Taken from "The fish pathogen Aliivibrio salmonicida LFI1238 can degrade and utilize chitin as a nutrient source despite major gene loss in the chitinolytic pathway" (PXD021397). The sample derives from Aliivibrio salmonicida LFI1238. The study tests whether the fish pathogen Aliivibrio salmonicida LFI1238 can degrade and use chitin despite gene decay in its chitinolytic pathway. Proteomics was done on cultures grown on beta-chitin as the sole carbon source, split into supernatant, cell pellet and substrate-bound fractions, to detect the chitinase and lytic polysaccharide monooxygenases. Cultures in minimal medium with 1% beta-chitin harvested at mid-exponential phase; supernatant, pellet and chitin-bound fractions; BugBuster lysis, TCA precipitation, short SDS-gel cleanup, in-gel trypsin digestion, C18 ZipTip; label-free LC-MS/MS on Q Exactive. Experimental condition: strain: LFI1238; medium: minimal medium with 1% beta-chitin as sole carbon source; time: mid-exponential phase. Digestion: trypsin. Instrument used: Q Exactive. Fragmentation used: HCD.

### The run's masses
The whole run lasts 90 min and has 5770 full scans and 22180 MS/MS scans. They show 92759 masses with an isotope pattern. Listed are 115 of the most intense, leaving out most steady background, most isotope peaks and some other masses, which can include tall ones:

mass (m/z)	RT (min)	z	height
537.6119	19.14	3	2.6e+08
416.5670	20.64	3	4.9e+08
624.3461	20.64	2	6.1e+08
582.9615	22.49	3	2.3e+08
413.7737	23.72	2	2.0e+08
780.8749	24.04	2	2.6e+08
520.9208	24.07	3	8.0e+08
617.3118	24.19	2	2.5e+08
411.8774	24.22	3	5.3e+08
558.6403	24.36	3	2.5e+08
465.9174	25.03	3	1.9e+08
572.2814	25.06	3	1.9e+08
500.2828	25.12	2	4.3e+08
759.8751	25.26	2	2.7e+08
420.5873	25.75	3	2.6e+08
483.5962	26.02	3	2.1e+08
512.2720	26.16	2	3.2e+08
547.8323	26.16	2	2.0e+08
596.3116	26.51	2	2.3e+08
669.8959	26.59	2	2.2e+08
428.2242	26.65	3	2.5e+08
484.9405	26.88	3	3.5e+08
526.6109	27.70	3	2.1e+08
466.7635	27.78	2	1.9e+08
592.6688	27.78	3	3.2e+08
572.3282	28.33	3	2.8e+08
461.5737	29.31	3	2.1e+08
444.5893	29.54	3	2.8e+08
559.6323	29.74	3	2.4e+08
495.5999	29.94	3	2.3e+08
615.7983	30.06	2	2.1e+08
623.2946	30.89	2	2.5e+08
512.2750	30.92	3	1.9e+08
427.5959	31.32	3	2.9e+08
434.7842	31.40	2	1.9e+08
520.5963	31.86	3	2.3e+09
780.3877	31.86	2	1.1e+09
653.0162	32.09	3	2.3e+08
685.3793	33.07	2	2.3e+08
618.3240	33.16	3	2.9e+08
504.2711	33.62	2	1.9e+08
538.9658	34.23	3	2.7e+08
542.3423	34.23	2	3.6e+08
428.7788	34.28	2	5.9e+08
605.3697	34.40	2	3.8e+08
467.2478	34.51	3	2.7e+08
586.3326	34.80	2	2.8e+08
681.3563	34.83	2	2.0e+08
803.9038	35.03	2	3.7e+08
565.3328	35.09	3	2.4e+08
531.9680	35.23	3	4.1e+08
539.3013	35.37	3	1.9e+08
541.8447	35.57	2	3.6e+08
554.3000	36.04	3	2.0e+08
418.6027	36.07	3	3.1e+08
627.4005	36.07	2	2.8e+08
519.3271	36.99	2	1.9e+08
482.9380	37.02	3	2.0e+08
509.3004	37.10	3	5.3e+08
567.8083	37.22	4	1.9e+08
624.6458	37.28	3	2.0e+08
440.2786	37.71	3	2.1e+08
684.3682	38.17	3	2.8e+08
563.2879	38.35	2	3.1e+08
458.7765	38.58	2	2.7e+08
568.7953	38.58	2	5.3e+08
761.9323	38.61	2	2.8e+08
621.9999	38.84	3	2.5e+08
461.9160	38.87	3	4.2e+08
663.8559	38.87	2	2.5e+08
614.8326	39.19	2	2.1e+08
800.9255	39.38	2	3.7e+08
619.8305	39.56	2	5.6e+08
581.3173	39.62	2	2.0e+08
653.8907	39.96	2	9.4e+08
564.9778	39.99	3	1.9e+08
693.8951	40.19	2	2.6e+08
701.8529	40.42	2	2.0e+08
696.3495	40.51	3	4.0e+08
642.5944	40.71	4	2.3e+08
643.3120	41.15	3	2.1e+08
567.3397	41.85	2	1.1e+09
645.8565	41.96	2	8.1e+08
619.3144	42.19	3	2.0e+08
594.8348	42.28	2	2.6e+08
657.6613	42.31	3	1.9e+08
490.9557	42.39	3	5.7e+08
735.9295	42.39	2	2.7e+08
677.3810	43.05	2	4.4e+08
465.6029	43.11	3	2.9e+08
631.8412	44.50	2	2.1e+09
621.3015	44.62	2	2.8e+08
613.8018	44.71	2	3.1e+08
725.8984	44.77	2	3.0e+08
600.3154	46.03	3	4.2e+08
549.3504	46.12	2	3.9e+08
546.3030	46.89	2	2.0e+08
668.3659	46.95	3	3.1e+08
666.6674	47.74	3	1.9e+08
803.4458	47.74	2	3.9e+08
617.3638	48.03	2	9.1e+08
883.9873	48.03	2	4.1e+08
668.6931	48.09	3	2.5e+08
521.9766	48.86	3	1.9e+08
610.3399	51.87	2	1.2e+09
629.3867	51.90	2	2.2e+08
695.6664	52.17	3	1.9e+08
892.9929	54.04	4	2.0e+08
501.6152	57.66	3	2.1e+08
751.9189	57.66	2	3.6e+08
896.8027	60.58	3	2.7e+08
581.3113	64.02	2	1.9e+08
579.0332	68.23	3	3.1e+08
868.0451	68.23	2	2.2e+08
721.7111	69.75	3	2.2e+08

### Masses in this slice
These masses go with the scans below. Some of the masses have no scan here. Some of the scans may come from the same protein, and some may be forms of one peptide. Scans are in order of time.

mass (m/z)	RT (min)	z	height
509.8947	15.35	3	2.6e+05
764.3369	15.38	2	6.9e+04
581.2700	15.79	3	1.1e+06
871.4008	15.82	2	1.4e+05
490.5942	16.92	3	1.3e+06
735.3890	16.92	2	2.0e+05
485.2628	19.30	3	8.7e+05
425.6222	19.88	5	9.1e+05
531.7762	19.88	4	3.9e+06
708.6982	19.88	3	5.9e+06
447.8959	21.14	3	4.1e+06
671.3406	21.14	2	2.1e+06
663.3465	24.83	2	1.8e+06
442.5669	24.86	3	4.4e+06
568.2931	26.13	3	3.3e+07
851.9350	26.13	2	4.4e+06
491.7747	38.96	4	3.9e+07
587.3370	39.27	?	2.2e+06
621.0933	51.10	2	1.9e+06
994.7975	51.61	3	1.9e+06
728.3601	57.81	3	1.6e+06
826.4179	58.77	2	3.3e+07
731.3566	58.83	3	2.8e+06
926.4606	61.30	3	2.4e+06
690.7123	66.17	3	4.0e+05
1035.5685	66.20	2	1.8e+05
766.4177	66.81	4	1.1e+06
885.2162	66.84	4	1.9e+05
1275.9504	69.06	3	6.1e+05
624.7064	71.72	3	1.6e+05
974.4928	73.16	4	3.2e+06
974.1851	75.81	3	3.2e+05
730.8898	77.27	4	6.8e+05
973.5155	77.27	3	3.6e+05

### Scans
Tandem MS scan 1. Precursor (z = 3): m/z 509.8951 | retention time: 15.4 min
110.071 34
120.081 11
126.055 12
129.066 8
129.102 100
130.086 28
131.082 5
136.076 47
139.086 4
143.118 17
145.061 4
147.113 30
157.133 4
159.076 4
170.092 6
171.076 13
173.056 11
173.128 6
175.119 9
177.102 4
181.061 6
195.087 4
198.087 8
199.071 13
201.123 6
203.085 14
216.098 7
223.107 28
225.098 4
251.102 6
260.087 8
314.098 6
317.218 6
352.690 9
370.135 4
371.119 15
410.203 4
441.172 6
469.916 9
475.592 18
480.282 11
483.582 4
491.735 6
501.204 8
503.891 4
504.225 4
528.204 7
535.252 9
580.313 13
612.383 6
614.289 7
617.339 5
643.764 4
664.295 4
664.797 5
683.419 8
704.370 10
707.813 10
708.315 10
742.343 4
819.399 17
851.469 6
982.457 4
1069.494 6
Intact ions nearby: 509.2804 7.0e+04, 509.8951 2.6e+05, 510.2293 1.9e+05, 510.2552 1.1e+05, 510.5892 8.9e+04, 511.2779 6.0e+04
Likeliest peptide: QSDGASYDSHYGIK
Probability correct: 0.99
Protein: Protein PmbA (Protein TldE) (pmbA, B6EM96)
Fragment annotation: 147.113 y1, 317.218 y3, 480.282 y4, 617.339 y5, 704.370 y6, 352.690 y6++, 819.399 y7, 410.203 y7++, 982.457 y8, 491.735 y8++, 1069.494 y9, 535.252 y9++, 216.098 b2, 129.102 y1-H2O, 130.086 y1-NH3, 198.087 b2-H2O, 199.071 b2-NH3, 314.098 b3-NH3, 370.135 b4-H2O, 371.119 b4-NH3, 441.172 b5-H2O, 528.204 b6-H2O, 503.891 parent-H2O+++, 129.066 int(GA), 131.082 int(AS-CO), 145.061 int(DG-CO), 159.076 int(AS), 173.056 int(DG), 223.107 int(SY-CO), 225.098 int(SH), 251.102 int(SY), 260.087 int(SDG), 110.071 H immonium, 136.076 Y immonium, 504.225 parent-H2O+++ isotope

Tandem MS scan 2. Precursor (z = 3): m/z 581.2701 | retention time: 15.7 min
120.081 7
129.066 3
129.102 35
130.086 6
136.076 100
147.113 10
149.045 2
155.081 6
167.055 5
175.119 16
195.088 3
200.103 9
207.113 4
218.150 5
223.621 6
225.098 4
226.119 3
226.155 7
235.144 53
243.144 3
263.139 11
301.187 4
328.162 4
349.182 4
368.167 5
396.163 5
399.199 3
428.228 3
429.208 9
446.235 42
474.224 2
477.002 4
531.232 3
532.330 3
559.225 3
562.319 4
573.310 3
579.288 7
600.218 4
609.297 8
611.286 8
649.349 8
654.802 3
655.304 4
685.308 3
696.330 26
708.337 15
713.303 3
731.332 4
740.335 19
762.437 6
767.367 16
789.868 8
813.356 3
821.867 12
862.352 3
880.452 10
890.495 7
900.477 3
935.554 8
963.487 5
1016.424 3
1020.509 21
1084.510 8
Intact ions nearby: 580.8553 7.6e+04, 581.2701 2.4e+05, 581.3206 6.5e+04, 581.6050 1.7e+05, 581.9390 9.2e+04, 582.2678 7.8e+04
Likeliest peptide: VYGNSHGM(+15.99)LASYPSSR
Probability correct: 0.99
Protein: Protein PmbA (Protein TldE) (pmbA, B6EM96)
Fragment annotation: 175.119 y1, 349.182 y3, 446.235 y4, 223.621 y4++, 609.297 y5, 696.330 y6, 767.367 y7, 880.452 y8, 1084.510 y10, 611.286 y11++, 654.802 y12++, 740.335 y14++, 821.867 y15++, 263.139 b2, 862.352 b8, 428.228 y4-H2O, 429.208 y4-NH3, 963.487 y9-CH4SO, 1020.509 y10-CH4SO, 579.288 y11-CH4SO++, 708.337 y14-CH4SO++, 731.332 y14-H2O++, 789.868 y15-CH4SO++, 813.356 y15-NH3++, 235.144 a2, 195.088 int(HG), 225.098 int(SH), 396.163 int(GNSH), 136.076 Y immonium, 655.304 y12++ isotope
Apparently also in the isolation window: AGAAGAISGSATVK/2 at m/z 580.82, with 129.066 b2, 147.113 y1, 200.103 b3, 328.162 b5, 399.199 b6, 562.319 y6, 649.349 y7, 762.437 y8, 890.495 y10

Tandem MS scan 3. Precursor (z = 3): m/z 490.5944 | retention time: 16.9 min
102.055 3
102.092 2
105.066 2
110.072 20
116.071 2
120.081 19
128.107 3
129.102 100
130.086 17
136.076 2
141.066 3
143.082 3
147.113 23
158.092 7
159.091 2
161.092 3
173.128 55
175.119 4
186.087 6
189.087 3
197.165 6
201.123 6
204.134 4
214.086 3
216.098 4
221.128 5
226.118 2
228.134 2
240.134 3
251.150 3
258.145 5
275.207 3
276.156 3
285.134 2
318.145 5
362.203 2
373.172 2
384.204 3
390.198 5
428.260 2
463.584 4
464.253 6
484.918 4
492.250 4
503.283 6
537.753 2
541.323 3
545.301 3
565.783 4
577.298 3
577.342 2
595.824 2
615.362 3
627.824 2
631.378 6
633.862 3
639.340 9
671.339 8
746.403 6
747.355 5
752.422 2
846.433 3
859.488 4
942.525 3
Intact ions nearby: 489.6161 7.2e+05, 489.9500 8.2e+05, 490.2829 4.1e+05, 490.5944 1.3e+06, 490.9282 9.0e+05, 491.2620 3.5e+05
Likeliest peptide: KSTFM(+15.99)LDKLNEK
Probability correct: 0.99
Protein: Protein PmbA (Protein TldE) (pmbA, B6EM96)
Fragment annotation: 147.113 y1, 276.156 y2, 390.198 y3, 503.283 y4, 631.378 y5, 746.403 y6, 859.488 y7, 577.298 y9++, 627.824 y10++, 671.339 y11++, 464.253 b4, 129.102 y1-H2O, 130.086 y1-NH3, 258.145 y2-H2O, 373.172 y3-NH3, 942.525 y8-CH4SO, 545.301 y9-CH4SO++, 595.824 y10-CH4SO++, 639.340 y11-CH4SO++, 484.918 parent-NH3+++, 102.055 E immonium, 120.081 F immonium

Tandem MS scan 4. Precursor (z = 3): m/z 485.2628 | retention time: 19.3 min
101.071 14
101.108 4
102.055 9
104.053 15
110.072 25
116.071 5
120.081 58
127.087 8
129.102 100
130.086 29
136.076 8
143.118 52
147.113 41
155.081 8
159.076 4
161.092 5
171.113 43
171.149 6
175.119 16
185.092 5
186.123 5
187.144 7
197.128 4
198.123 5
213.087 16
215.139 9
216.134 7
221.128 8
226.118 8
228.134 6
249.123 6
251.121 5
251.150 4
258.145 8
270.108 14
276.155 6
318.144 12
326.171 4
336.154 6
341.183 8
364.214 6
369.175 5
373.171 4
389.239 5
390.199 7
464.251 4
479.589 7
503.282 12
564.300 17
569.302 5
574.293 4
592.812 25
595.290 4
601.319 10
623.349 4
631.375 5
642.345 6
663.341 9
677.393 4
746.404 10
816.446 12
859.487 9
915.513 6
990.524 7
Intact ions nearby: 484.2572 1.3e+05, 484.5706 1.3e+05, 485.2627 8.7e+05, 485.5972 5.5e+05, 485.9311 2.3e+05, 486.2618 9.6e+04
Compared with scan 3, the neutral mass is about 15.99 Da lighter. The peaks in common include scan 3's b4, y1, y2, y3, y4, y5, y6 and y7. Shifted by that mass, divided by the ion's charge: scan 3's y9++ to 569.302, y11++ to 663.341.
Likeliest peptide: KSTFMLDKLNEK
Probability correct: 0.99
Protein: Protein PmbA (Protein TldE) (pmbA, B6EM96)
Fragment annotation: 147.113 y1, 276.155 y2, 390.199 y3, 503.282 y4, 631.375 y5, 746.404 y6, 859.487 y7, 990.524 y8, 569.302 y9++, 663.341 y11++, 216.134 b2, 464.251 b4, 595.290 b5, 129.102 y1-H2O, 130.086 y1-NH3, 258.145 y2-H2O, 373.171 y3-NH3, 198.123 b2-H2O, 101.108 a1, 479.589 parent-NH3+++, 318.144 int(STF-H2O), 336.154 int(STF), 102.055 E immonium, 104.053 M immonium, 120.081 F immonium

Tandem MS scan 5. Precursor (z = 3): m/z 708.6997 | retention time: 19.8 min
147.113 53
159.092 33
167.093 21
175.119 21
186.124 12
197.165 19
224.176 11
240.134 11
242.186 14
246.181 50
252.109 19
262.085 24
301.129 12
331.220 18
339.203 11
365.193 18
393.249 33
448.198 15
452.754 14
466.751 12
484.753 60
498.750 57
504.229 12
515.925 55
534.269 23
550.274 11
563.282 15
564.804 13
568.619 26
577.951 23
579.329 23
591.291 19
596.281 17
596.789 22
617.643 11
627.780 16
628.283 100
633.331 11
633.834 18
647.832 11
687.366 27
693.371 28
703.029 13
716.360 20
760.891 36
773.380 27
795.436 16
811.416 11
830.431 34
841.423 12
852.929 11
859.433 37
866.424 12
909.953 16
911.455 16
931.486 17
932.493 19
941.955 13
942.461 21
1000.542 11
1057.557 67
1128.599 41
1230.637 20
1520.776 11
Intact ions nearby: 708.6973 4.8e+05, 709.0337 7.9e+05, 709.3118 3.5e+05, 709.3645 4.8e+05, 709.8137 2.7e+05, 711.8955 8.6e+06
Likeliest peptide: KLNM(+15.99)TPTGHAGGIHNWFVK
Probability correct: 0.99
Protein: Protein PmbA (Protein TldE) (pmbA, B6EM96)
Fragment annotation: 147.113 y1, 246.181 y2, 393.249 y3, 579.329 y4, 693.371 y5, 830.431 y6, 1000.542 y8, 1057.557 y9, 1128.599 y10, 564.804 y10++, 633.331 y11++, 1520.776 y14, 760.891 y14++, 811.416 y15++, 941.955 y17++, 242.186 b2, 859.433 b8, 498.750 b9++, 534.269 b10++, 591.291 b12++, 647.832 b13++, 716.360 b14++, 773.380 b15++, 866.424 b16++, 909.953 y17-CH4SO++, 224.176 b2-H2O, 339.203 b3-NH3, 795.436 b8-CH4SO, 841.423 b8-H2O, 932.493 b9-CH4SO, 687.366 parent-CH4SO+++, 703.029 parent-NH3+++, 252.109 int(HN), 262.085 int(NM(+15.99)), 301.129 int(NW), 365.193 int(IHN), 448.198 int(NWF), 159.092 W immonium, 633.834 y11++ isotope, 942.461 y17++ isotope

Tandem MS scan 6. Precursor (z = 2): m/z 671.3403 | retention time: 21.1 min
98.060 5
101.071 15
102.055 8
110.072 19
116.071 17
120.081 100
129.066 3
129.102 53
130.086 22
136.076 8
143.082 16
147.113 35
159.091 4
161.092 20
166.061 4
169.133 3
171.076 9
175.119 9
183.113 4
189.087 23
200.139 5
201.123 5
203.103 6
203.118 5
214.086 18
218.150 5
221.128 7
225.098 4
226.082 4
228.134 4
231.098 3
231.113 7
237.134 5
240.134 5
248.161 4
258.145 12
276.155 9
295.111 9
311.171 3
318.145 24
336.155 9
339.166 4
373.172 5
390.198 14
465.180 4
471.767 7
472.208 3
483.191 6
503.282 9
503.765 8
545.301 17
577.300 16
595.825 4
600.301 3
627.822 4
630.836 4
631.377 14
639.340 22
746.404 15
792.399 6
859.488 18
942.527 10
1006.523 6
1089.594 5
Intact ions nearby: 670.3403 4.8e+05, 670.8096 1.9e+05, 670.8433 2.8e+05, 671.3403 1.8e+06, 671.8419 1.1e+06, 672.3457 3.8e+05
Compared with scan 3, the neutral mass is about 128.10 Da lighter. The peaks in common include that scan's y2, y3, y4, y5, y6, y7, y9++ and y10++. Moved by the same mass: scan 3's b4 to 336.155 (b3 here).
Likeliest peptide: STFM(+15.99)LDKLNEK
Probability correct: 0.99
Protein: Protein PmbA (Protein TldE) (pmbA, B6EM96)
Fragment annotation: 147.113 y1, 276.155 y2, 390.198 y3, 503.282 y4, 631.377 y5, 746.404 y6, 859.488 y7, 1006.523 y8, 503.765 y8++, 577.300 y9++, 627.822 y10++, 189.087 b2, 336.155 b3, 483.191 b4, 129.102 y1-H2O, 130.086 y1-NH3, 258.145 y2-H2O, 373.172 y3-NH3, 942.527 y8-CH4SO, 471.767 y8-CH4SO++, 1089.594 y9-CH4SO, 545.301 y9-CH4SO++, 595.825 y10-CH4SO++, 171.076 b2-H2O, 318.145 b3-H2O, 465.180 b4-H2O, 161.092 a2, 639.340 parent-CH4SO++, 200.139 int(LN-CO), 228.134 int(LN), 295.111 int(FM(+15.99)), 102.055 E immonium, 120.081 F immonium

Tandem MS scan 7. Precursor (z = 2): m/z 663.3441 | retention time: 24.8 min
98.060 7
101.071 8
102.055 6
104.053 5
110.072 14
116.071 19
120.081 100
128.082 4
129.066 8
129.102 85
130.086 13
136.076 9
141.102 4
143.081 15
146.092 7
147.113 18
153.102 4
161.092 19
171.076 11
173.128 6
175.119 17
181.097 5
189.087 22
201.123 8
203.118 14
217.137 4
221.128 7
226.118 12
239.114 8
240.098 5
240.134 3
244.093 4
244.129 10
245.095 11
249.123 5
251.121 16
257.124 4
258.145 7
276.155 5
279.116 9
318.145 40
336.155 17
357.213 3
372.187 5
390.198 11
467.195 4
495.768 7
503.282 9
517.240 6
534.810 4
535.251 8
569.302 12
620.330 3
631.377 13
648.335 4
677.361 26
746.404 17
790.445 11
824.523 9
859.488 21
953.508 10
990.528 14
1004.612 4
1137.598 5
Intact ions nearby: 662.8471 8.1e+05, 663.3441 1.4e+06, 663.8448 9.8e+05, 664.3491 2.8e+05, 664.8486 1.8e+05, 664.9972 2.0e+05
Compared with scan 6, the neutral mass is about 15.99 Da lighter. Recurring here: that scan's b3, y1, y2, y3, y4, y5, y6 and y7. Moved by the same mass, divided by the ion's charge: scan 6's b4 to 467.195, y8 to 990.528, y8++ to 495.768, y9++ to 569.302.
Likeliest peptide: STFMLDKLNEK
Probability correct: 0.99
Protein: Protein PmbA (Protein TldE) (pmbA, B6EM96)
Fragment annotation: 147.113 y1, 276.155 y2, 390.198 y3, 503.282 y4, 631.377 y5, 746.404 y6, 859.488 y7, 990.528 y8, 495.768 y8++, 1137.598 y9, 569.302 y9++, 189.087 b2, 336.155 b3, 467.195 b4, 129.102 y1-H2O, 130.086 y1-NH3, 258.145 y2-H2O, 372.187 y3-H2O, 171.076 b2-H2O, 318.145 b3-H2O, 161.092 a2, 221.128 int(TF-CO), 244.093 int(NE), 244.129 int(DK), 249.123 int(TF), 251.121 int(FM-CO), 279.116 int(FM), 357.213 int(LDK), 102.055 E immonium, 104.053 M immonium, 120.081 F immonium

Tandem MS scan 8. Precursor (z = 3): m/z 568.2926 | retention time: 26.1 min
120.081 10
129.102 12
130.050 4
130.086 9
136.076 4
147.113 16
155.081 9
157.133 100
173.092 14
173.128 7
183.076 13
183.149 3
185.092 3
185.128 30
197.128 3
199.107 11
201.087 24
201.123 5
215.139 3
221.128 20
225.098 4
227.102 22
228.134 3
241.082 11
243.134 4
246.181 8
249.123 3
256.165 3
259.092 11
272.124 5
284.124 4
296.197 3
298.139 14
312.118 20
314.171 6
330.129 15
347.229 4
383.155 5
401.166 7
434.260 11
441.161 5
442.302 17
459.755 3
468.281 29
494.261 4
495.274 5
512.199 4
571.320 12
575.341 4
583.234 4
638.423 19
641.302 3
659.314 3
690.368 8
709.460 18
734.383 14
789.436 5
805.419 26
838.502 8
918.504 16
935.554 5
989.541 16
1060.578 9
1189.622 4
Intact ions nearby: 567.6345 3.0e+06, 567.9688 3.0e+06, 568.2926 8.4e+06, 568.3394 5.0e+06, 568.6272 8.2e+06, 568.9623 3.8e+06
Likeliest peptide: AIEAEEAALAYHSSIK
Probability correct: 0.99
Protein: Protein PmbA (Protein TldE) (pmbA, B6EM96)
Fragment annotation: 147.113 y1, 347.229 y3, 434.260 y4, 571.320 y5, 734.383 y6, 805.419 y7, 918.504 y8, 459.755 y8++, 989.541 y9, 495.274 y9++, 1060.578 y10, 1189.622 y11, 185.128 b2, 314.171 b3, 129.102 y1-H2O, 130.086 y1-NH3, 157.133 a2, 173.092 int(EA-CO), 173.128 int(SI-CO), 183.076 int(EA-H2O), 201.087 int(EA), 201.123 int(SI), 215.139 int(IE-CO), 225.098 int(HS), 241.082 int(EE-H2O), 243.134 int(IE), 256.165 int(AAL), 259.092 int(EE), 272.124 int(EAA), 312.118 int(EAE-H2O), 330.129 int(EAE), 401.166 int(AEEA), 136.076 Y immonium

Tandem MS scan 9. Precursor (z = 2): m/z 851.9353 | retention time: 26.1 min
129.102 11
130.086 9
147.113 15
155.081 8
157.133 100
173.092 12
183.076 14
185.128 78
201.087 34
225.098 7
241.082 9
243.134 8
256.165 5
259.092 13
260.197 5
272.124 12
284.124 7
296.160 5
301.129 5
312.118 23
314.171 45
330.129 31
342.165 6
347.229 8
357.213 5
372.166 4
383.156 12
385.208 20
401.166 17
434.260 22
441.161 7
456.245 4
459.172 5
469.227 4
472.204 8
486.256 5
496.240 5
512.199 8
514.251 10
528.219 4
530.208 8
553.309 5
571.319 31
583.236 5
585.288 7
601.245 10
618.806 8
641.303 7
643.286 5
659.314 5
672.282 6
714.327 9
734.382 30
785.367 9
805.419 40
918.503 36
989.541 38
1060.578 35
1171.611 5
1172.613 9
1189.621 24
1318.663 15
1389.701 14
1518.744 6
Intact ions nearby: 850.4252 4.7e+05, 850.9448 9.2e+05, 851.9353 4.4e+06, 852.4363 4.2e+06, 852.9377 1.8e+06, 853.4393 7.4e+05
The same neutral mass as scan 8, at another charge and at about the same time. Shared peaks include scan 8's y4, y5, y6, y7, y8, y9, y10 and y11.
Likeliest peptide: AIEAEEAALAYHSSIK
Probability correct: 0.99
Protein: Protein PmbA (Protein TldE) (pmbA, B6EM96)
Fragment annotation: 147.113 y1, 260.197 y2, 347.229 y3, 434.260 y4, 571.319 y5, 734.382 y6, 805.419 y7, 918.503 y8, 989.541 y9, 1060.578 y10, 1189.621 y11, 1318.663 y12, 1389.701 y13, 1518.744 y14, 185.128 b2, 314.171 b3, 385.208 b4, 514.251 b5, 714.327 b7, 785.367 b8, 129.102 y1-H2O, 130.086 y1-NH3, 553.309 y5-H2O, 1171.611 y11-H2O, 296.160 b3-H2O, 496.240 b5-H2O, 157.133 a2, 357.213 a4, 486.256 a5, 173.092 int(EA-CO), 183.076 int(EA-H2O), 201.087 int(EA), 225.098 int(HS), 241.082 int(EE-H2O), 243.134 int(IE), 256.165 int(AAL), 259.092 int(EE), 272.124 int(EAA), 301.129 int(YH), 312.118 int(EAE-H2O), 330.129 int(EAE), 372.166 int(AYH), 401.166 int(AEEA), 459.172 int(EAEE)

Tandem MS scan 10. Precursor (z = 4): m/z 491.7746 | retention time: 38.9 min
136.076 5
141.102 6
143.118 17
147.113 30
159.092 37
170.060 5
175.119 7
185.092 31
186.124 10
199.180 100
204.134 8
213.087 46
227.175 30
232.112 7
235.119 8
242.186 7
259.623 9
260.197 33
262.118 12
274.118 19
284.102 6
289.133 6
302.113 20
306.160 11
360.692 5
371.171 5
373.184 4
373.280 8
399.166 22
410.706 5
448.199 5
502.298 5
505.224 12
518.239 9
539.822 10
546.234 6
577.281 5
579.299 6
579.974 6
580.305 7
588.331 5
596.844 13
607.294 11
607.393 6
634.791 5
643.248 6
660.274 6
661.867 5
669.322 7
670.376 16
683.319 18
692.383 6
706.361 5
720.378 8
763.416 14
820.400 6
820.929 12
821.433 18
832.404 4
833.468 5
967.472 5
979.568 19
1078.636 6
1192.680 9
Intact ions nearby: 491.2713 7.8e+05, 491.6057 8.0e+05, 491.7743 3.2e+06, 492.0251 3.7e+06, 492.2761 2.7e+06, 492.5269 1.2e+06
Likeliest peptide: ILPDWFNVSERPHILK
Probability correct: 0.99
Protein: Protein PmbA (Protein TldE) (pmbA, B6EM96)
Fragment annotation: 147.113 y1, 260.197 y2, 373.280 y3, 607.393 y5, 979.568 y8, 1078.636 y9, 539.822 y9++, 1192.680 y10, 596.844 y10++, 670.376 y11++, 763.416 y12++, 820.929 y13++, 579.974 y14+++, 227.175 b2, 242.186 y2-H2O, 588.331 y10-NH3++, 661.867 y11-NH3++, 199.180 a2, 185.092 int(PD-CO), 213.087 int(PD), 235.119 int(PH), 262.118 int(FN), 274.118 int(DW-CO), 302.113 int(DW), 373.184 int(SER), 399.166 int(PDW), 448.199 int(WFN), 546.234 int(PDWF), 660.274 int(PDWFN), 159.092 W immonium, 580.305 y14+++ isotope, 821.433 y13++ isotope

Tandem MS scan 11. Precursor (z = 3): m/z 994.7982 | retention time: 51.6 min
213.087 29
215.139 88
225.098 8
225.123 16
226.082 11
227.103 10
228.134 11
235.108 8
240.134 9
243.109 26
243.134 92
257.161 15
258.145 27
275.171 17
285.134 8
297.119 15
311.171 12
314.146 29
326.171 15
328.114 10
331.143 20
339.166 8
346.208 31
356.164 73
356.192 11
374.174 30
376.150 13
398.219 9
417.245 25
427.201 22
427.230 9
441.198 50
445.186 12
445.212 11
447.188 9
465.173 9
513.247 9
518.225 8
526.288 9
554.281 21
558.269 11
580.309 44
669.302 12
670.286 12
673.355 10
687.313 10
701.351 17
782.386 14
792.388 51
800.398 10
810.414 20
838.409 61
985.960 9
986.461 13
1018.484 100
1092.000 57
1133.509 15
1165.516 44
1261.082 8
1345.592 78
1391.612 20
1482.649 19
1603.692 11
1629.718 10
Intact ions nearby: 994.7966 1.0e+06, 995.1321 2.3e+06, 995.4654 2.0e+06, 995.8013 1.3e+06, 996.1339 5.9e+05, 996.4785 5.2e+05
Likeliest peptide: ELMAQNIPDLDLFHPDDPEPDYAAQK
Probability correct: 0.99
Protein: Protein PmbA (Protein TldE) (pmbA, B6EM96)
Fragment annotation: 275.171 y2, 346.208 y3, 417.245 y4, 580.309 y5, 792.388 y7, 1018.484 y9, 1133.509 y10, 1345.592 y12, 1482.649 y13, 1629.718 y14, 985.960 y17++, 1092.000 y19++, 243.134 b2, 374.174 b3, 445.212 b4, 687.313 b6, 800.398 b7, 257.161 y2-H2O, 258.145 y2-NH3, 339.166 y6-H2O++, 1261.082 y22-NH3++, 225.123 b2-H2O, 356.164 b3-H2O, 427.201 b4-H2O, 669.302 b6-H2O, 670.286 b6-NH3, 782.386 b7-H2O, 215.139 a2, 213.087 int(PD), 227.103 int(PE), 228.134 int(NI), 235.108 int(YA), 243.109 int(QN), 285.134 int(FH), 314.146 int(AQN), 326.171 int(IPD), 328.114 int(PDD), 331.143 int(MAQ), 356.192 int(QNI), 376.150 int(PDY), 398.219 int(LFH), 427.230 int(AQNI), 441.198 int(PDLD), 445.186 int(MAQN), 447.188 int(PDYA), 465.173 int(HPDD), 513.247 int(DLFH), 518.225 int(PDYAA), 554.281 int(PDLDL), 701.351 int(PDLDLF), 986.461 y17++ isotope

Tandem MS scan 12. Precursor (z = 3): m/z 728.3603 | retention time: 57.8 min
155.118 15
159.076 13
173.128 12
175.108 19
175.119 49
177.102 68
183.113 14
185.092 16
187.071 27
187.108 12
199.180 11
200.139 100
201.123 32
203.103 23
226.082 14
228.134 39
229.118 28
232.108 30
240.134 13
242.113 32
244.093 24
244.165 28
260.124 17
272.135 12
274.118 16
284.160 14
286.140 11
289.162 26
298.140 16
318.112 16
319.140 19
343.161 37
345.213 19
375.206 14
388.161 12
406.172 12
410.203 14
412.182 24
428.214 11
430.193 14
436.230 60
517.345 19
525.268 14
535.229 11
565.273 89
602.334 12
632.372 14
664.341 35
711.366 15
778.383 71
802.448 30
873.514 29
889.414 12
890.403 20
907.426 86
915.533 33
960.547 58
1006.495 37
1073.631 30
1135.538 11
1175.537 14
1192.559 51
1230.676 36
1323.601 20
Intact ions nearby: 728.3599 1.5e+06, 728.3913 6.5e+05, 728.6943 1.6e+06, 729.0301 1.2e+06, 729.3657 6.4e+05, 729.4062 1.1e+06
Likeliest peptide: TTGISVSTLMGEVENVEFNR
Probability correct: 0.99
Protein: Protein PmbA (Protein TldE) (pmbA, B6EM96)
Fragment annotation: 175.119 y1, 289.162 y2, 436.230 y3, 565.273 y4, 664.341 y5, 778.383 y6, 907.426 y7, 1006.495 y8, 1135.538 y9, 1192.559 y10, 1323.601 y11, 203.103 b2, 260.124 b3, 272.135 y2-NH3, 889.414 y7-H2O, 890.403 y7-NH3, 1175.537 y10-NH3, 185.092 b2-H2O, 242.113 b3-H2O, 175.108 a2, 159.076 int(TG), 173.128 int(IS-CO), 183.113 int(IS-H2O), 187.071 int(GE), 187.108 int(SV), 201.123 int(IS), 226.082 int(EN-H2O), 229.118 int(EV), 244.093 int(EN), 286.140 int(GEV), 318.112 int(MGE), 343.161 int(VEN)

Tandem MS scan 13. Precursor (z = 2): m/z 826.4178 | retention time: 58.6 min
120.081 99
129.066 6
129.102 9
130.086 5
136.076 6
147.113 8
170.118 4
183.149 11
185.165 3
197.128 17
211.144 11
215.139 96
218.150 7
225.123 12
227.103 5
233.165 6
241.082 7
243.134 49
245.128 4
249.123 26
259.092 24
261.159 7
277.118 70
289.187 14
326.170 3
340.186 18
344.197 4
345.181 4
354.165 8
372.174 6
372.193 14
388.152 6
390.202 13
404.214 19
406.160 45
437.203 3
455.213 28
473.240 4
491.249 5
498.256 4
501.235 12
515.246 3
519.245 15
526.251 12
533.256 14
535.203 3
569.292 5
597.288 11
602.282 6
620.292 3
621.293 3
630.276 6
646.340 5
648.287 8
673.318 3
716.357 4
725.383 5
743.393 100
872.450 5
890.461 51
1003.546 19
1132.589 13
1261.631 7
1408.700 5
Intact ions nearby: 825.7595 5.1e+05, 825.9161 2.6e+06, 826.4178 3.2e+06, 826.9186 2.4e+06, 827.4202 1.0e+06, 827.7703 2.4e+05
Likeliest peptide: EIFEELFPLEDAAK selected as M+1
Probability correct: 0.90
Protein: asparagine synthase (glutamine-hydrolyzing) (asnB, B6EHL2)
Fragment annotation: 147.113 y1, 218.150 y2, 289.187 y3, 404.214 y4, 533.256 y5, 646.340 y6, 743.393 y7, 890.461 y8, 1003.546 y9, 1132.589 y10, 1261.631 y11, 1408.700 y12, 243.134 b2, 390.202 b3, 519.245 b4, 648.287 b5, 129.102 y1-H2O, 130.086 y1-NH3, 515.246 y5-H2O, 725.383 y7-H2O, 872.450 y8-H2O, 225.123 b2-H2O, 372.193 b3-H2O, 501.235 b4-H2O, 630.276 b5-H2O, 215.139 a2, 491.249 a4, 620.292 a5, 183.149 int(PL-CO), 211.144 int(PL), 233.165 int(IF-CO), 241.082 int(EE-H2O), 245.128 int(FP), 249.123 int(FE-CO), 259.092 int(EE), 261.159 int(IF), 277.118 int(FE), 340.186 int(PLE), 354.165 int(EEL-H2O), 372.174 int(EEL), 388.152 int(FEE-H2O), 406.160 int(FEE), 455.213 int(PLED), 526.251 int(PLEDA), 597.288 int(PLEDAA), 120.081 F immonium, 621.293 a5 isotope

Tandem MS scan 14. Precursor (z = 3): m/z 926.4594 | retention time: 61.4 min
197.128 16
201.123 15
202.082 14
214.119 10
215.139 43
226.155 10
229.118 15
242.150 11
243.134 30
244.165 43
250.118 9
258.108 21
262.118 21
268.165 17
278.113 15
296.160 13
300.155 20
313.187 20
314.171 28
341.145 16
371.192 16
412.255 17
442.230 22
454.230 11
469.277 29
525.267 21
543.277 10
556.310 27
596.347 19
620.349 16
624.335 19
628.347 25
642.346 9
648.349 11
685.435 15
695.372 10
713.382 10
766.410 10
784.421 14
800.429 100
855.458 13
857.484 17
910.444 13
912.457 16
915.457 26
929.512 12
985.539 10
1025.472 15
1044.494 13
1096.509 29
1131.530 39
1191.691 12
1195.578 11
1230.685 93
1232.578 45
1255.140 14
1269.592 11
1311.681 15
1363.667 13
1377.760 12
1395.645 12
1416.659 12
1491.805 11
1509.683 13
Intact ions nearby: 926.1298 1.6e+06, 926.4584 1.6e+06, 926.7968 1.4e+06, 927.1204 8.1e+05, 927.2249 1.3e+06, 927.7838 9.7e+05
Likeliest peptide: AIQETVAAALDIANYTSEDPFSGPAPK selected as M+1
Probability correct: 0.98
Protein: Protein PmbA (Protein TldE) (pmbA, B6EM96)
Fragment annotation: 244.165 y2, 412.255 y4, 469.277 y5, 556.310 y6, 800.429 y8, 915.457 y9, 1044.494 y10, 1131.530 y11, 1232.578 y12, 1395.645 y13, 1509.683 y14, 313.187 b3, 442.230 b4, 543.277 b5, 642.346 b6, 713.382 b7, 784.421 b8, 855.458 b9, 226.155 y2-H2O, 296.160 b3-NH3, 525.267 b5-H2O, 624.335 b6-H2O, 695.372 b7-H2O, 766.410 b8-H2O, 201.123 int(TV), 214.119 int(AAA), 229.118 int(LD), 242.150 int(IQ), 250.118 int(NY-CO), 258.108 int(QE), 278.113 int(NY), 300.155 int(ALD), 371.192 int(IQE)

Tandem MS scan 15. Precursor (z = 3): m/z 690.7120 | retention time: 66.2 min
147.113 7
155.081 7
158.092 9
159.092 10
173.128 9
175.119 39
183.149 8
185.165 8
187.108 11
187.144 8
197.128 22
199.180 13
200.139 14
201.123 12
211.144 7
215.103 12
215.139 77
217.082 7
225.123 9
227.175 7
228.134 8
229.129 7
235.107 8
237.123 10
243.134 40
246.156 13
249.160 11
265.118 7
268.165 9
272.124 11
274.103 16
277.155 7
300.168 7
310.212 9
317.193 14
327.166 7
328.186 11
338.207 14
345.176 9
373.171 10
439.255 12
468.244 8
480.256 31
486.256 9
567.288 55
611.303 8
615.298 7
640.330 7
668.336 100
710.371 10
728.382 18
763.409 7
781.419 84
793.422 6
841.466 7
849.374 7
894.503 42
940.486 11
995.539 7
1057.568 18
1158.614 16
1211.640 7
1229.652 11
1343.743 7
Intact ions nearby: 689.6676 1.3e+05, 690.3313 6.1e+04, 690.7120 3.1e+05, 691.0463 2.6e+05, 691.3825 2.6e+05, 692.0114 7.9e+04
Likeliest peptide: EIITDGVLATYLLTSYAAR
Probability correct: 0.99
Protein: Protein PmbA (Protein TldE) (pmbA, B6EM96)
Fragment annotation: 175.119 y1, 246.156 y2, 317.193 y3, 480.256 y4, 567.288 y5, 668.336 y6, 781.419 y7, 894.503 y8, 1057.568 y9, 1158.614 y10, 1229.652 y11, 243.134 b2, 728.382 b7, 841.466 b8, 158.092 y1-NH3, 229.129 y2-NH3, 300.168 y3-NH3, 763.409 y7-H2O, 1211.640 y11-H2O, 225.123 b2-H2O, 338.207 b3-H2O, 439.255 b4-H2O, 611.303 b6-H2O, 710.371 b7-H2O, 995.539 b10-H2O, 215.139 a2, 199.180 int(II-CO), 217.082 int(TD), 227.175 int(II), 235.107 int(YA), 237.123 int(TY-CO), 249.160 int(YL-CO), 265.118 int(TY), 272.124 int(DGV), 274.103 int(TDG), 277.155 int(YL), 373.171 int(TDGV)

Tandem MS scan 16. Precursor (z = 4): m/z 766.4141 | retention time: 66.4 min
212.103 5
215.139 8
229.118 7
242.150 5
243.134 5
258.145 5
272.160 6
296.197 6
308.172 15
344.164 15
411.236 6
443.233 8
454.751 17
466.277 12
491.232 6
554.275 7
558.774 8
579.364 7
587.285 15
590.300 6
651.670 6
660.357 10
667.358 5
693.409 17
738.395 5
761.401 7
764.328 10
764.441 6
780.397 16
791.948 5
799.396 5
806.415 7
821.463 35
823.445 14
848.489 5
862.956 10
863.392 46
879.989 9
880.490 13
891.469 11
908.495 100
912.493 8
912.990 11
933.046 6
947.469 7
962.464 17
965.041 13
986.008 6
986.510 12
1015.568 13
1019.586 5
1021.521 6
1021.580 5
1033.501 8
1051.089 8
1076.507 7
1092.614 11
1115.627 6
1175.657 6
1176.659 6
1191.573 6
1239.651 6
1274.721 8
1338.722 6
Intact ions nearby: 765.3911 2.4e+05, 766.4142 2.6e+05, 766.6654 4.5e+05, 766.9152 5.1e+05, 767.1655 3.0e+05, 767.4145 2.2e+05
Likeliest peptide: VPVM(+15.99)FSADVATGLIGHLVM(+15.99)AISGANLYRK
Probability correct: 0.85
Protein: Protein PmbA (Protein TldE) (pmbA, B6EM96)
Fragment annotation: 466.277 y3, 579.364 y4, 693.409 y5, 764.441 y6, 821.463 y7, 411.236 y7++, 908.495 y8, 454.751 y8++, 1021.580 y9, 1092.614 y10, 1239.651 y11, 1338.722 y12, 823.445 y15++, 879.989 y16++, 965.041 y18++, 1015.568 y19++, 1051.089 y20++, 296.197 b3, 443.233 b4, 590.300 b5, 863.392 b8, 962.464 b9, 1033.501 b10, 1191.573 b12, 806.415 b16++, 862.956 b17++, 912.493 b18++, 986.008 b19++, 1021.521 b20++, 891.469 y8-NH3, 1175.657 y11-CH4SO, 1274.721 y12-CH4SO, 933.046 y18-CH4SO++, 799.396 b8-CH4SO, 258.145 int(ISG), 272.160 int(VAT), 308.172 int(IGH), 344.164 int(PVM(+15.99)), 491.232 int(PVM(+15.99)F), 880.490 y16++ isotope, 912.990 b18++ isotope, 986.510 b19++ isotope, 1176.659 y11-CH4SO isotope
Apparently also in the isolation window: LTISPNLLQELEDATGEVVEK/3 at m/z 766.74, with 215.139 b2, 660.357 y6, 761.401 y7, 947.469 y9, 1076.507 y10

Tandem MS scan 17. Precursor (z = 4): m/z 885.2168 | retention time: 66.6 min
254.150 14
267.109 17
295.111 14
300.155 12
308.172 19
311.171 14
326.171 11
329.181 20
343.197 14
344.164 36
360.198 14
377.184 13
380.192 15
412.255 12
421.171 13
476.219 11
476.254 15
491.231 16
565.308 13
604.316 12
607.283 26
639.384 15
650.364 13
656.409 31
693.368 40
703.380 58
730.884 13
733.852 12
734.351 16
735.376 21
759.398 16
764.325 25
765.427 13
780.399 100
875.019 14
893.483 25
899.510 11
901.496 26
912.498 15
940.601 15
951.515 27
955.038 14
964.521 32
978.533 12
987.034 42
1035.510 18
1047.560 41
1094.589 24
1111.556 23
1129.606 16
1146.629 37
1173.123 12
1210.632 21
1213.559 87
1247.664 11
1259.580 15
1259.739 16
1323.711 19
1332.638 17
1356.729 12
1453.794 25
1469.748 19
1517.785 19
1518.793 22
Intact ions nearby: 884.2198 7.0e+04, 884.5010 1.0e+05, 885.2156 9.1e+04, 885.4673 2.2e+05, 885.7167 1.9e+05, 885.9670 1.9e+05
Likeliest peptide: LNTMKVPVM(+31.99)FSADVATGLIGHLVM(+15.99)AISGANLYR
Probability correct: 0.60
Close rivals: LNTM(+31.99)KVPVMFSADVATGLIGHLVM(+15.99)AISGANLYR (prob. 0.10)
Protein: Protein PmbA (Protein TldE) (pmbA, B6EM96), if the peptide is right
Fragment annotation, taking the likeliest candidate: 565.308 y4, 693.368 y6, 780.399 y7, 893.483 y8, 964.521 y9, 1111.556 y10, 1210.632 y11, 1323.711 y12, 730.884 y13++, 1517.785 y14, 759.398 y14++, 951.515 y18++, 987.034 y19++, 1129.606 y22++, 1173.123 y23++, 329.181 b3, 733.852 b13++, 1047.560 y10-CH4SO, 1146.629 y11-CH4SO, 1453.794 y14-CH4SO, 955.038 y19-CH4SO++, 311.171 b3-H2O, 308.172 int(IGH), 343.197 int(ATGL), 421.171 int(FSAD), 734.351 b13++ isotope, 1518.793 y14 isotope

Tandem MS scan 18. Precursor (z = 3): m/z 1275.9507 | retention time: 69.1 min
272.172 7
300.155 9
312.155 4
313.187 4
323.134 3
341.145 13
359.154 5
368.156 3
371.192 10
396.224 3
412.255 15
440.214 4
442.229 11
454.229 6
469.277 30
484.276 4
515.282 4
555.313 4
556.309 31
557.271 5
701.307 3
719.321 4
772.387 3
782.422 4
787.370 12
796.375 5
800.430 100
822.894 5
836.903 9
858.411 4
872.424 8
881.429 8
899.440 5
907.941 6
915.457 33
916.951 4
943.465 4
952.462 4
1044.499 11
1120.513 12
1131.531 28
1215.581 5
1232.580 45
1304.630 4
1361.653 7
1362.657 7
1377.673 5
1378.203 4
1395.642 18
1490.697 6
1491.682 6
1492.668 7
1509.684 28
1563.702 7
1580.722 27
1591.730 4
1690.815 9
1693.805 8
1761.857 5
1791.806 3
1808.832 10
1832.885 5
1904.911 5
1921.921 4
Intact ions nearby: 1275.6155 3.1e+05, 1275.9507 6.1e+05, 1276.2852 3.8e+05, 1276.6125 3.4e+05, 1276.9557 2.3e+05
Likeliest peptide: GSASTSDLSDKAIQETVAAALDIANYTSEDPFSGPAPK selected as M+1
Probability correct: 0.99
Protein: Protein PmbA (Protein TldE) (pmbA, B6EM96)
Fragment annotation: 412.255 y4, 469.277 y5, 556.309 y6, 800.430 y8, 915.457 y9, 1044.499 y10, 1131.531 y11, 1232.580 y12, 1395.642 y13, 1509.684 y14, 1580.722 y15, 1693.805 y16, 1808.832 y17, 1921.921 y18, 719.321 b8, 1120.513 b12, 1361.653 b14, 1490.697 b15, 1591.730 b16, 796.375 b16++, 1690.815 b17, 1761.857 b18, 881.429 b18++, 1832.885 b19, 916.951 b19++, 952.462 b20++, 782.422 y8-H2O, 1491.682 y14-H2O, 1492.668 y14-NH3, 1563.702 y15-NH3, 1791.806 y17-NH3, 701.307 b8-H2O, 787.370 b16-H2O++, 836.903 b17-H2O++, 872.424 b18-H2O++, 907.941 b19-H2O++, 943.465 b20-H2O++, 300.155 int(ALD), 313.187 int(AIQ), 341.145 int(QET-H2O), 359.154 int(QET), 371.192 int(IQE), 442.229 int(AIQE), 557.271 int(PFSGPA), 1362.657 b14 isotope

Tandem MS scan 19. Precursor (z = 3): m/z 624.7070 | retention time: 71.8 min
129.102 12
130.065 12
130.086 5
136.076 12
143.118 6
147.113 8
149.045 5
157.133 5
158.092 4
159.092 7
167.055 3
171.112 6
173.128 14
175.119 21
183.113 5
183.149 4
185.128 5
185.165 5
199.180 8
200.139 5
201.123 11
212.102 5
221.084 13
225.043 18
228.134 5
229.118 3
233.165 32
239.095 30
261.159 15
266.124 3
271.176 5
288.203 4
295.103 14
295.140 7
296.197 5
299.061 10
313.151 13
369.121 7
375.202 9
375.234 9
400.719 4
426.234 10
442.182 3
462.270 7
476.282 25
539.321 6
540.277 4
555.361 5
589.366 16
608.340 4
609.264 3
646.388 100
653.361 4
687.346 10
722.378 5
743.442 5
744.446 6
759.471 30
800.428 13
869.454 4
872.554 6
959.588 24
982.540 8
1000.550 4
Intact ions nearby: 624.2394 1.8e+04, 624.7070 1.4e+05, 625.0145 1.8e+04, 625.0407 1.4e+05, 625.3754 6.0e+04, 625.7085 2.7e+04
Likeliest peptide: FINPSQLISILGITSLR
Probability correct: 0.90
Protein: OriCII binding protein RctB (rctB, B6EPZ4)
Fragment annotation: 175.119 y1, 288.203 y2, 375.234 y3, 476.282 y4, 589.366 y5, 646.388 y6, 759.471 y7, 872.554 y8, 959.588 y9, 261.159 b2, 375.202 b3, 687.346 b6, 800.428 b7, 1000.550 b9, 158.092 y1-NH3, 271.176 y2-NH3, 982.540 b9-H2O, 233.165 a2, 143.118 int(LG-CO), 171.112 int(LG), 173.128 int(IS-CO), 183.113 int(IS-H2O), 200.139 int(IN-CO), 201.123 int(IS), 212.102 int(NP), 228.134 int(IN), 295.140 int(PSQ-H2O), 313.151 int(PSQ), 426.234 int(PSQL), 539.321 int(PSQLI)

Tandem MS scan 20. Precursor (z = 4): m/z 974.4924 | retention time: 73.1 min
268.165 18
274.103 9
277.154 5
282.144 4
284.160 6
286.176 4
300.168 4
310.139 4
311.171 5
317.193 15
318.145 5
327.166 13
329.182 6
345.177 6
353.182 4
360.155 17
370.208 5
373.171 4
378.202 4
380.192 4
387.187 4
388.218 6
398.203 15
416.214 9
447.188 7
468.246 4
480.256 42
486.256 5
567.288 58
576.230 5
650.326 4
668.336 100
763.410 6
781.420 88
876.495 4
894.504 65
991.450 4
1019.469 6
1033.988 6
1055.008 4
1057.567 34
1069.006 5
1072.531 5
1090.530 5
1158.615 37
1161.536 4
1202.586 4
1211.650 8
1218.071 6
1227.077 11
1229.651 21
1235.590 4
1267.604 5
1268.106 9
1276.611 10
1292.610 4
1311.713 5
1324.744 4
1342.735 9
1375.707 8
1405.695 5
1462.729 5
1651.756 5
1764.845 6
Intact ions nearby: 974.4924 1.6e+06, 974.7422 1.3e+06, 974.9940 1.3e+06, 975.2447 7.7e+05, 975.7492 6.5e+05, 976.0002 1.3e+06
Likeliest peptide: GLASSPFDSEGLYTQDREIITDGVLATYLLTSYAAR selected as M+1
Probability correct: 0.90
Protein: Protein PmbA (Protein TldE) (pmbA, B6EM96)
Fragment annotation: 317.193 y3, 480.256 y4, 567.288 y5, 668.336 y6, 781.420 y7, 894.504 y8, 1057.567 y9, 1158.615 y10, 1229.651 y11, 1342.735 y12, 329.182 b4, 416.214 b5, 1161.536 b12, 1033.988 b19++, 1090.530 b20++, 1227.077 b23++, 1276.611 b24++, 300.168 y3-NH3, 650.326 y6-H2O, 763.410 y7-H2O, 876.495 y8-H2O, 1211.650 y11-H2O, 311.171 b4-H2O, 398.203 b5-H2O, 1218.071 b23-H2O++, 1267.604 b24-H2O++, 1268.106 b24-NH3++, 388.218 a5, 268.165 int(LAT-H2O), 274.103 int(SEG), 277.154 int(LY), 286.176 int(LAT), 360.155 int(PFD), 373.171 int(TDGV), 378.202 int(LYT), 387.187 int(SEGL), 447.188 int(SPFD), 576.230 int(PFDSE)

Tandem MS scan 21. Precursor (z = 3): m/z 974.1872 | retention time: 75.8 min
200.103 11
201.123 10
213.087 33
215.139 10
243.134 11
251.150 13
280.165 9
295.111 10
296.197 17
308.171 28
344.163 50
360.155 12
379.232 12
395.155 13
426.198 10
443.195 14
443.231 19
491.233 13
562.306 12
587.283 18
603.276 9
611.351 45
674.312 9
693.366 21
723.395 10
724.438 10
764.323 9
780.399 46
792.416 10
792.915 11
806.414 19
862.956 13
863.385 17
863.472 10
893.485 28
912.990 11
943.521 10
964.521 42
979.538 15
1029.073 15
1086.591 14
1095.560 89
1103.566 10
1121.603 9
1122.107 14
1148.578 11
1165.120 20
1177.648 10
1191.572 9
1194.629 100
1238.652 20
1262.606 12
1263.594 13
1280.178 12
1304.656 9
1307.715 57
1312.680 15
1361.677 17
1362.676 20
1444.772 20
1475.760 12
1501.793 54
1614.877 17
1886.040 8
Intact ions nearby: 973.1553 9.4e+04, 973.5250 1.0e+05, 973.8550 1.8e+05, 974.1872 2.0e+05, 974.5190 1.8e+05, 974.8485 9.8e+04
Likeliest peptide: VPVM(+15.99)FSADVATGLIGHLVMAISGANLYR selected as M+2
Probability correct: 0.99
Protein: Protein PmbA (Protein TldE) (pmbA, B6EM96)
Fragment annotation: 693.366 y6, 780.399 y7, 893.485 y8, 964.521 y9, 1095.560 y10, 1194.629 y11, 1307.715 y12, 1444.772 y13, 1501.793 y14, 1614.877 y15, 1886.040 y18, 943.521 y18++, 1121.603 y22++, 1165.120 y23++, 1238.652 y24++, 296.197 b3, 443.231 b4, 1191.572 b12, 1304.656 b13, 806.414 b16++, 862.956 b17++, 379.232 b4-CH4SO, 201.123 int(IS), 251.150 int(HL), 295.111 int(M(+15.99)F), 308.171 int(IGH), 344.163 int(PVM(+15.99)), 491.233 int(PVM(+15.99)F), 1122.107 y22++ isotope

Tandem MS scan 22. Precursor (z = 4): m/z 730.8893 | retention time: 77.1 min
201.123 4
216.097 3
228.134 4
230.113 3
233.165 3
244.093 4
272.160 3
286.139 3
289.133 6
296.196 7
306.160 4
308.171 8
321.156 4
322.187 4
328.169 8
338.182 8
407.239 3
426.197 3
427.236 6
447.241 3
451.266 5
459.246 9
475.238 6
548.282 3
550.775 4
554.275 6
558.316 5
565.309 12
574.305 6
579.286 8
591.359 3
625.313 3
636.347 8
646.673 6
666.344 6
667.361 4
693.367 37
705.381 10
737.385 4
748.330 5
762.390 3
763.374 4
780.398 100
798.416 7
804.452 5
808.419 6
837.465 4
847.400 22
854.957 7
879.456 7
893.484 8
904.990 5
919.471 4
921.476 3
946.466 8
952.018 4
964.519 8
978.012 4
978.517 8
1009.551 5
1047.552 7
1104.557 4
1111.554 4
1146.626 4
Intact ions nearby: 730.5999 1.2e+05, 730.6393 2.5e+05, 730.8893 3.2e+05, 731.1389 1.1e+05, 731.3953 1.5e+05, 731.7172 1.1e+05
Likeliest peptide: VPVMFSADVATGLIGHLVM(+15.99)AISGANLYR selected as M+2
Probability correct: 0.99
Protein: Protein PmbA (Protein TldE) (pmbA, B6EM96)
Fragment annotation: 338.182 y2, 451.266 y3, 565.309 y4, 636.347 y5, 693.367 y6, 780.398 y7, 893.484 y8, 447.241 y8++, 964.519 y9, 1111.554 y10, 296.196 b3, 427.236 b4, 574.305 b5, 847.400 b8, 946.466 b9, 798.416 b16++, 854.957 b17++, 978.012 b19++, 321.156 y2-NH3, 548.282 y4-NH3, 762.390 y7-H2O, 763.374 y7-NH3, 1047.552 y10-CH4SO, 1146.626 y11-CH4SO, 978.517 y19-NH3++, 201.123 int(IS), 216.097 int(SGA), 228.134 int(NL), 230.113 int(ATG), 272.160 int(VAT), 286.139 int(ADV), 308.171 int(IGH), 328.169 int(PVM), 407.239 int(GHLV), 475.238 int(PVMF)

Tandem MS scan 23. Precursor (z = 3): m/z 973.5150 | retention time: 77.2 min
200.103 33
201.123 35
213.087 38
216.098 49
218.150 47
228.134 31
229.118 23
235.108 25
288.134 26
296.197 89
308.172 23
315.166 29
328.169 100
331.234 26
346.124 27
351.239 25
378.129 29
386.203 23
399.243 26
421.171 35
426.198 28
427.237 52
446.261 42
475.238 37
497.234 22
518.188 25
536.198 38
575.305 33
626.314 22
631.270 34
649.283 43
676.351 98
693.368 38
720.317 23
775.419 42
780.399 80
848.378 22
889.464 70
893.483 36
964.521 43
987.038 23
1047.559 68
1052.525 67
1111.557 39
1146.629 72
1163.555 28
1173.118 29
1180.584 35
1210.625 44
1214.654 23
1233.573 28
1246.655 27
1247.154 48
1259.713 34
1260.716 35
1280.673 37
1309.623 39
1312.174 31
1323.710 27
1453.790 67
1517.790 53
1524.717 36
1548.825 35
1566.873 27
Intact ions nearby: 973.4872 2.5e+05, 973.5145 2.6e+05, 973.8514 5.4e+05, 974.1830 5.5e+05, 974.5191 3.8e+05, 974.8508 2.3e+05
Likeliest peptide: VPVMFSADVATGLIGHLVM(+15.99)AISGANLYR
Probability correct: 0.90
Protein: Protein PmbA (Protein TldE) (pmbA, B6EM96)
Fragment annotation: 693.368 y6, 780.399 y7, 893.483 y8, 964.521 y9, 1111.557 y10, 1210.625 y11, 1323.710 y12, 1517.790 y14, 987.038 y19++, 1173.118 y23++, 1246.655 y24++, 1312.174 y25++, 296.197 b3, 427.237 b4, 1047.559 y10-CH4SO, 1146.629 y11-CH4SO, 1259.713 y12-CH4SO, 1453.790 y14-CH4SO, 1566.873 y15-CH4SO, 1214.654 y24-CH4SO++, 399.243 a4, 216.098 int(SGA), 308.172 int(IGH), 328.169 int(PVM), 421.171 int(FSAD), 475.238 int(PVMF), 1247.154 y24++ isotope, 1260.716 y12-CH4SO isotope

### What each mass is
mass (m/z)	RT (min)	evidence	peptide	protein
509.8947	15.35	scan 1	QSDGASYDSHYGIK	pmbA
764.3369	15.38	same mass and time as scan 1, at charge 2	QSDGASYDSHYGIK	pmbA
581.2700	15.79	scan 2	VYGNSHGM(+15.99)LASYPSSR	pmbA
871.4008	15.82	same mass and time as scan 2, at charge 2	VYGNSHGM(+15.99)LASYPSSR	pmbA
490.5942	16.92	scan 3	KSTFM(+15.99)LDKLNEK	pmbA
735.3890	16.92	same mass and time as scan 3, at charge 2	KSTFM(+15.99)LDKLNEK	pmbA
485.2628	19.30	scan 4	KSTFMLDKLNEK	pmbA
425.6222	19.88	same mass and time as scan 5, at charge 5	KLNM(+15.99)TPTGHAGGIHNWFVK	pmbA
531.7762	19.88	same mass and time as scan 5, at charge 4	KLNM(+15.99)TPTGHAGGIHNWFVK	pmbA
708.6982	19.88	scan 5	KLNM(+15.99)TPTGHAGGIHNWFVK	pmbA
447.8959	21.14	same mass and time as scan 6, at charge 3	STFM(+15.99)LDKLNEK	pmbA
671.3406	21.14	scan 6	STFM(+15.99)LDKLNEK	pmbA
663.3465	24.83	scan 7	STFMLDKLNEK	pmbA
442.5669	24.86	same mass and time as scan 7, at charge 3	STFMLDKLNEK	pmbA
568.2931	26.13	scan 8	AIEAEEAALAYHSSIK	pmbA
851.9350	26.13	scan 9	AIEAEEAALAYHSSIK	pmbA
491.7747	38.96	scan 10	ILPDWFNVSERPHILK	pmbA
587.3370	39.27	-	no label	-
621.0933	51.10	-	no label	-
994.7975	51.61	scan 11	ELMAQNIPDLDLFHPDDPEPDYAAQK	pmbA
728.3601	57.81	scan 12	TTGISVSTLMGEVENVEFNR	pmbA
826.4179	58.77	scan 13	EIFEELFPLEDAAK selected as M+1	asnB
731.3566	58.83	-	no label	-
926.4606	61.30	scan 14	AIQETVAAALDIANYTSEDPFSGPAPK selected as M+1	pmbA
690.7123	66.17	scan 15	EIITDGVLATYLLTSYAAR	pmbA
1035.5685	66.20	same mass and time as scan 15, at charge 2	EIITDGVLATYLLTSYAAR	pmbA
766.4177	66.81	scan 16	VPVM(+15.99)FSADVATGLIGHLVM(+15.99)AISGANLYRK	pmbA
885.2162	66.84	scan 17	LNTMKVPVM(+31.99)FSADVATGLIGHLVM(+15.99)AISGANLYR (uncertain)	pmbA, if the peptide is right
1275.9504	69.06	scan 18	GSASTSDLSDKAIQETVAAALDIANYTSEDPFSGPAPK selected as M+1	pmbA
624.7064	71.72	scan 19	FINPSQLISILGITSLR	rctB
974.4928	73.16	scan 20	GLASSPFDSEGLYTQDREIITDGVLATYLLTSYAAR selected as M+1	pmbA
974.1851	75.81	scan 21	VPVM(+15.99)FSADVATGLIGHLVMAISGANLYR selected as M+2	pmbA
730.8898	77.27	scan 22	VPVMFSADVATGLIGHLVM(+15.99)AISGANLYR selected as M+2	pmbA
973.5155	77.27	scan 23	VPVMFSADVATGLIGHLVM(+15.99)AISGANLYR	pmbA

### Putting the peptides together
- Scans 1, 2, 3, 4, 5, 6, 7, 8, 9, 10, 11, 12, 14, 15, 16, 18, 20, 21, 22 and 23: 15 peptides of Protein PmbA (Protein TldE) (pmbA, B6EM96). These scans cover residues 39-58, 73-182 and 241-351 of its 447 residues. Scan 17 may belong here too.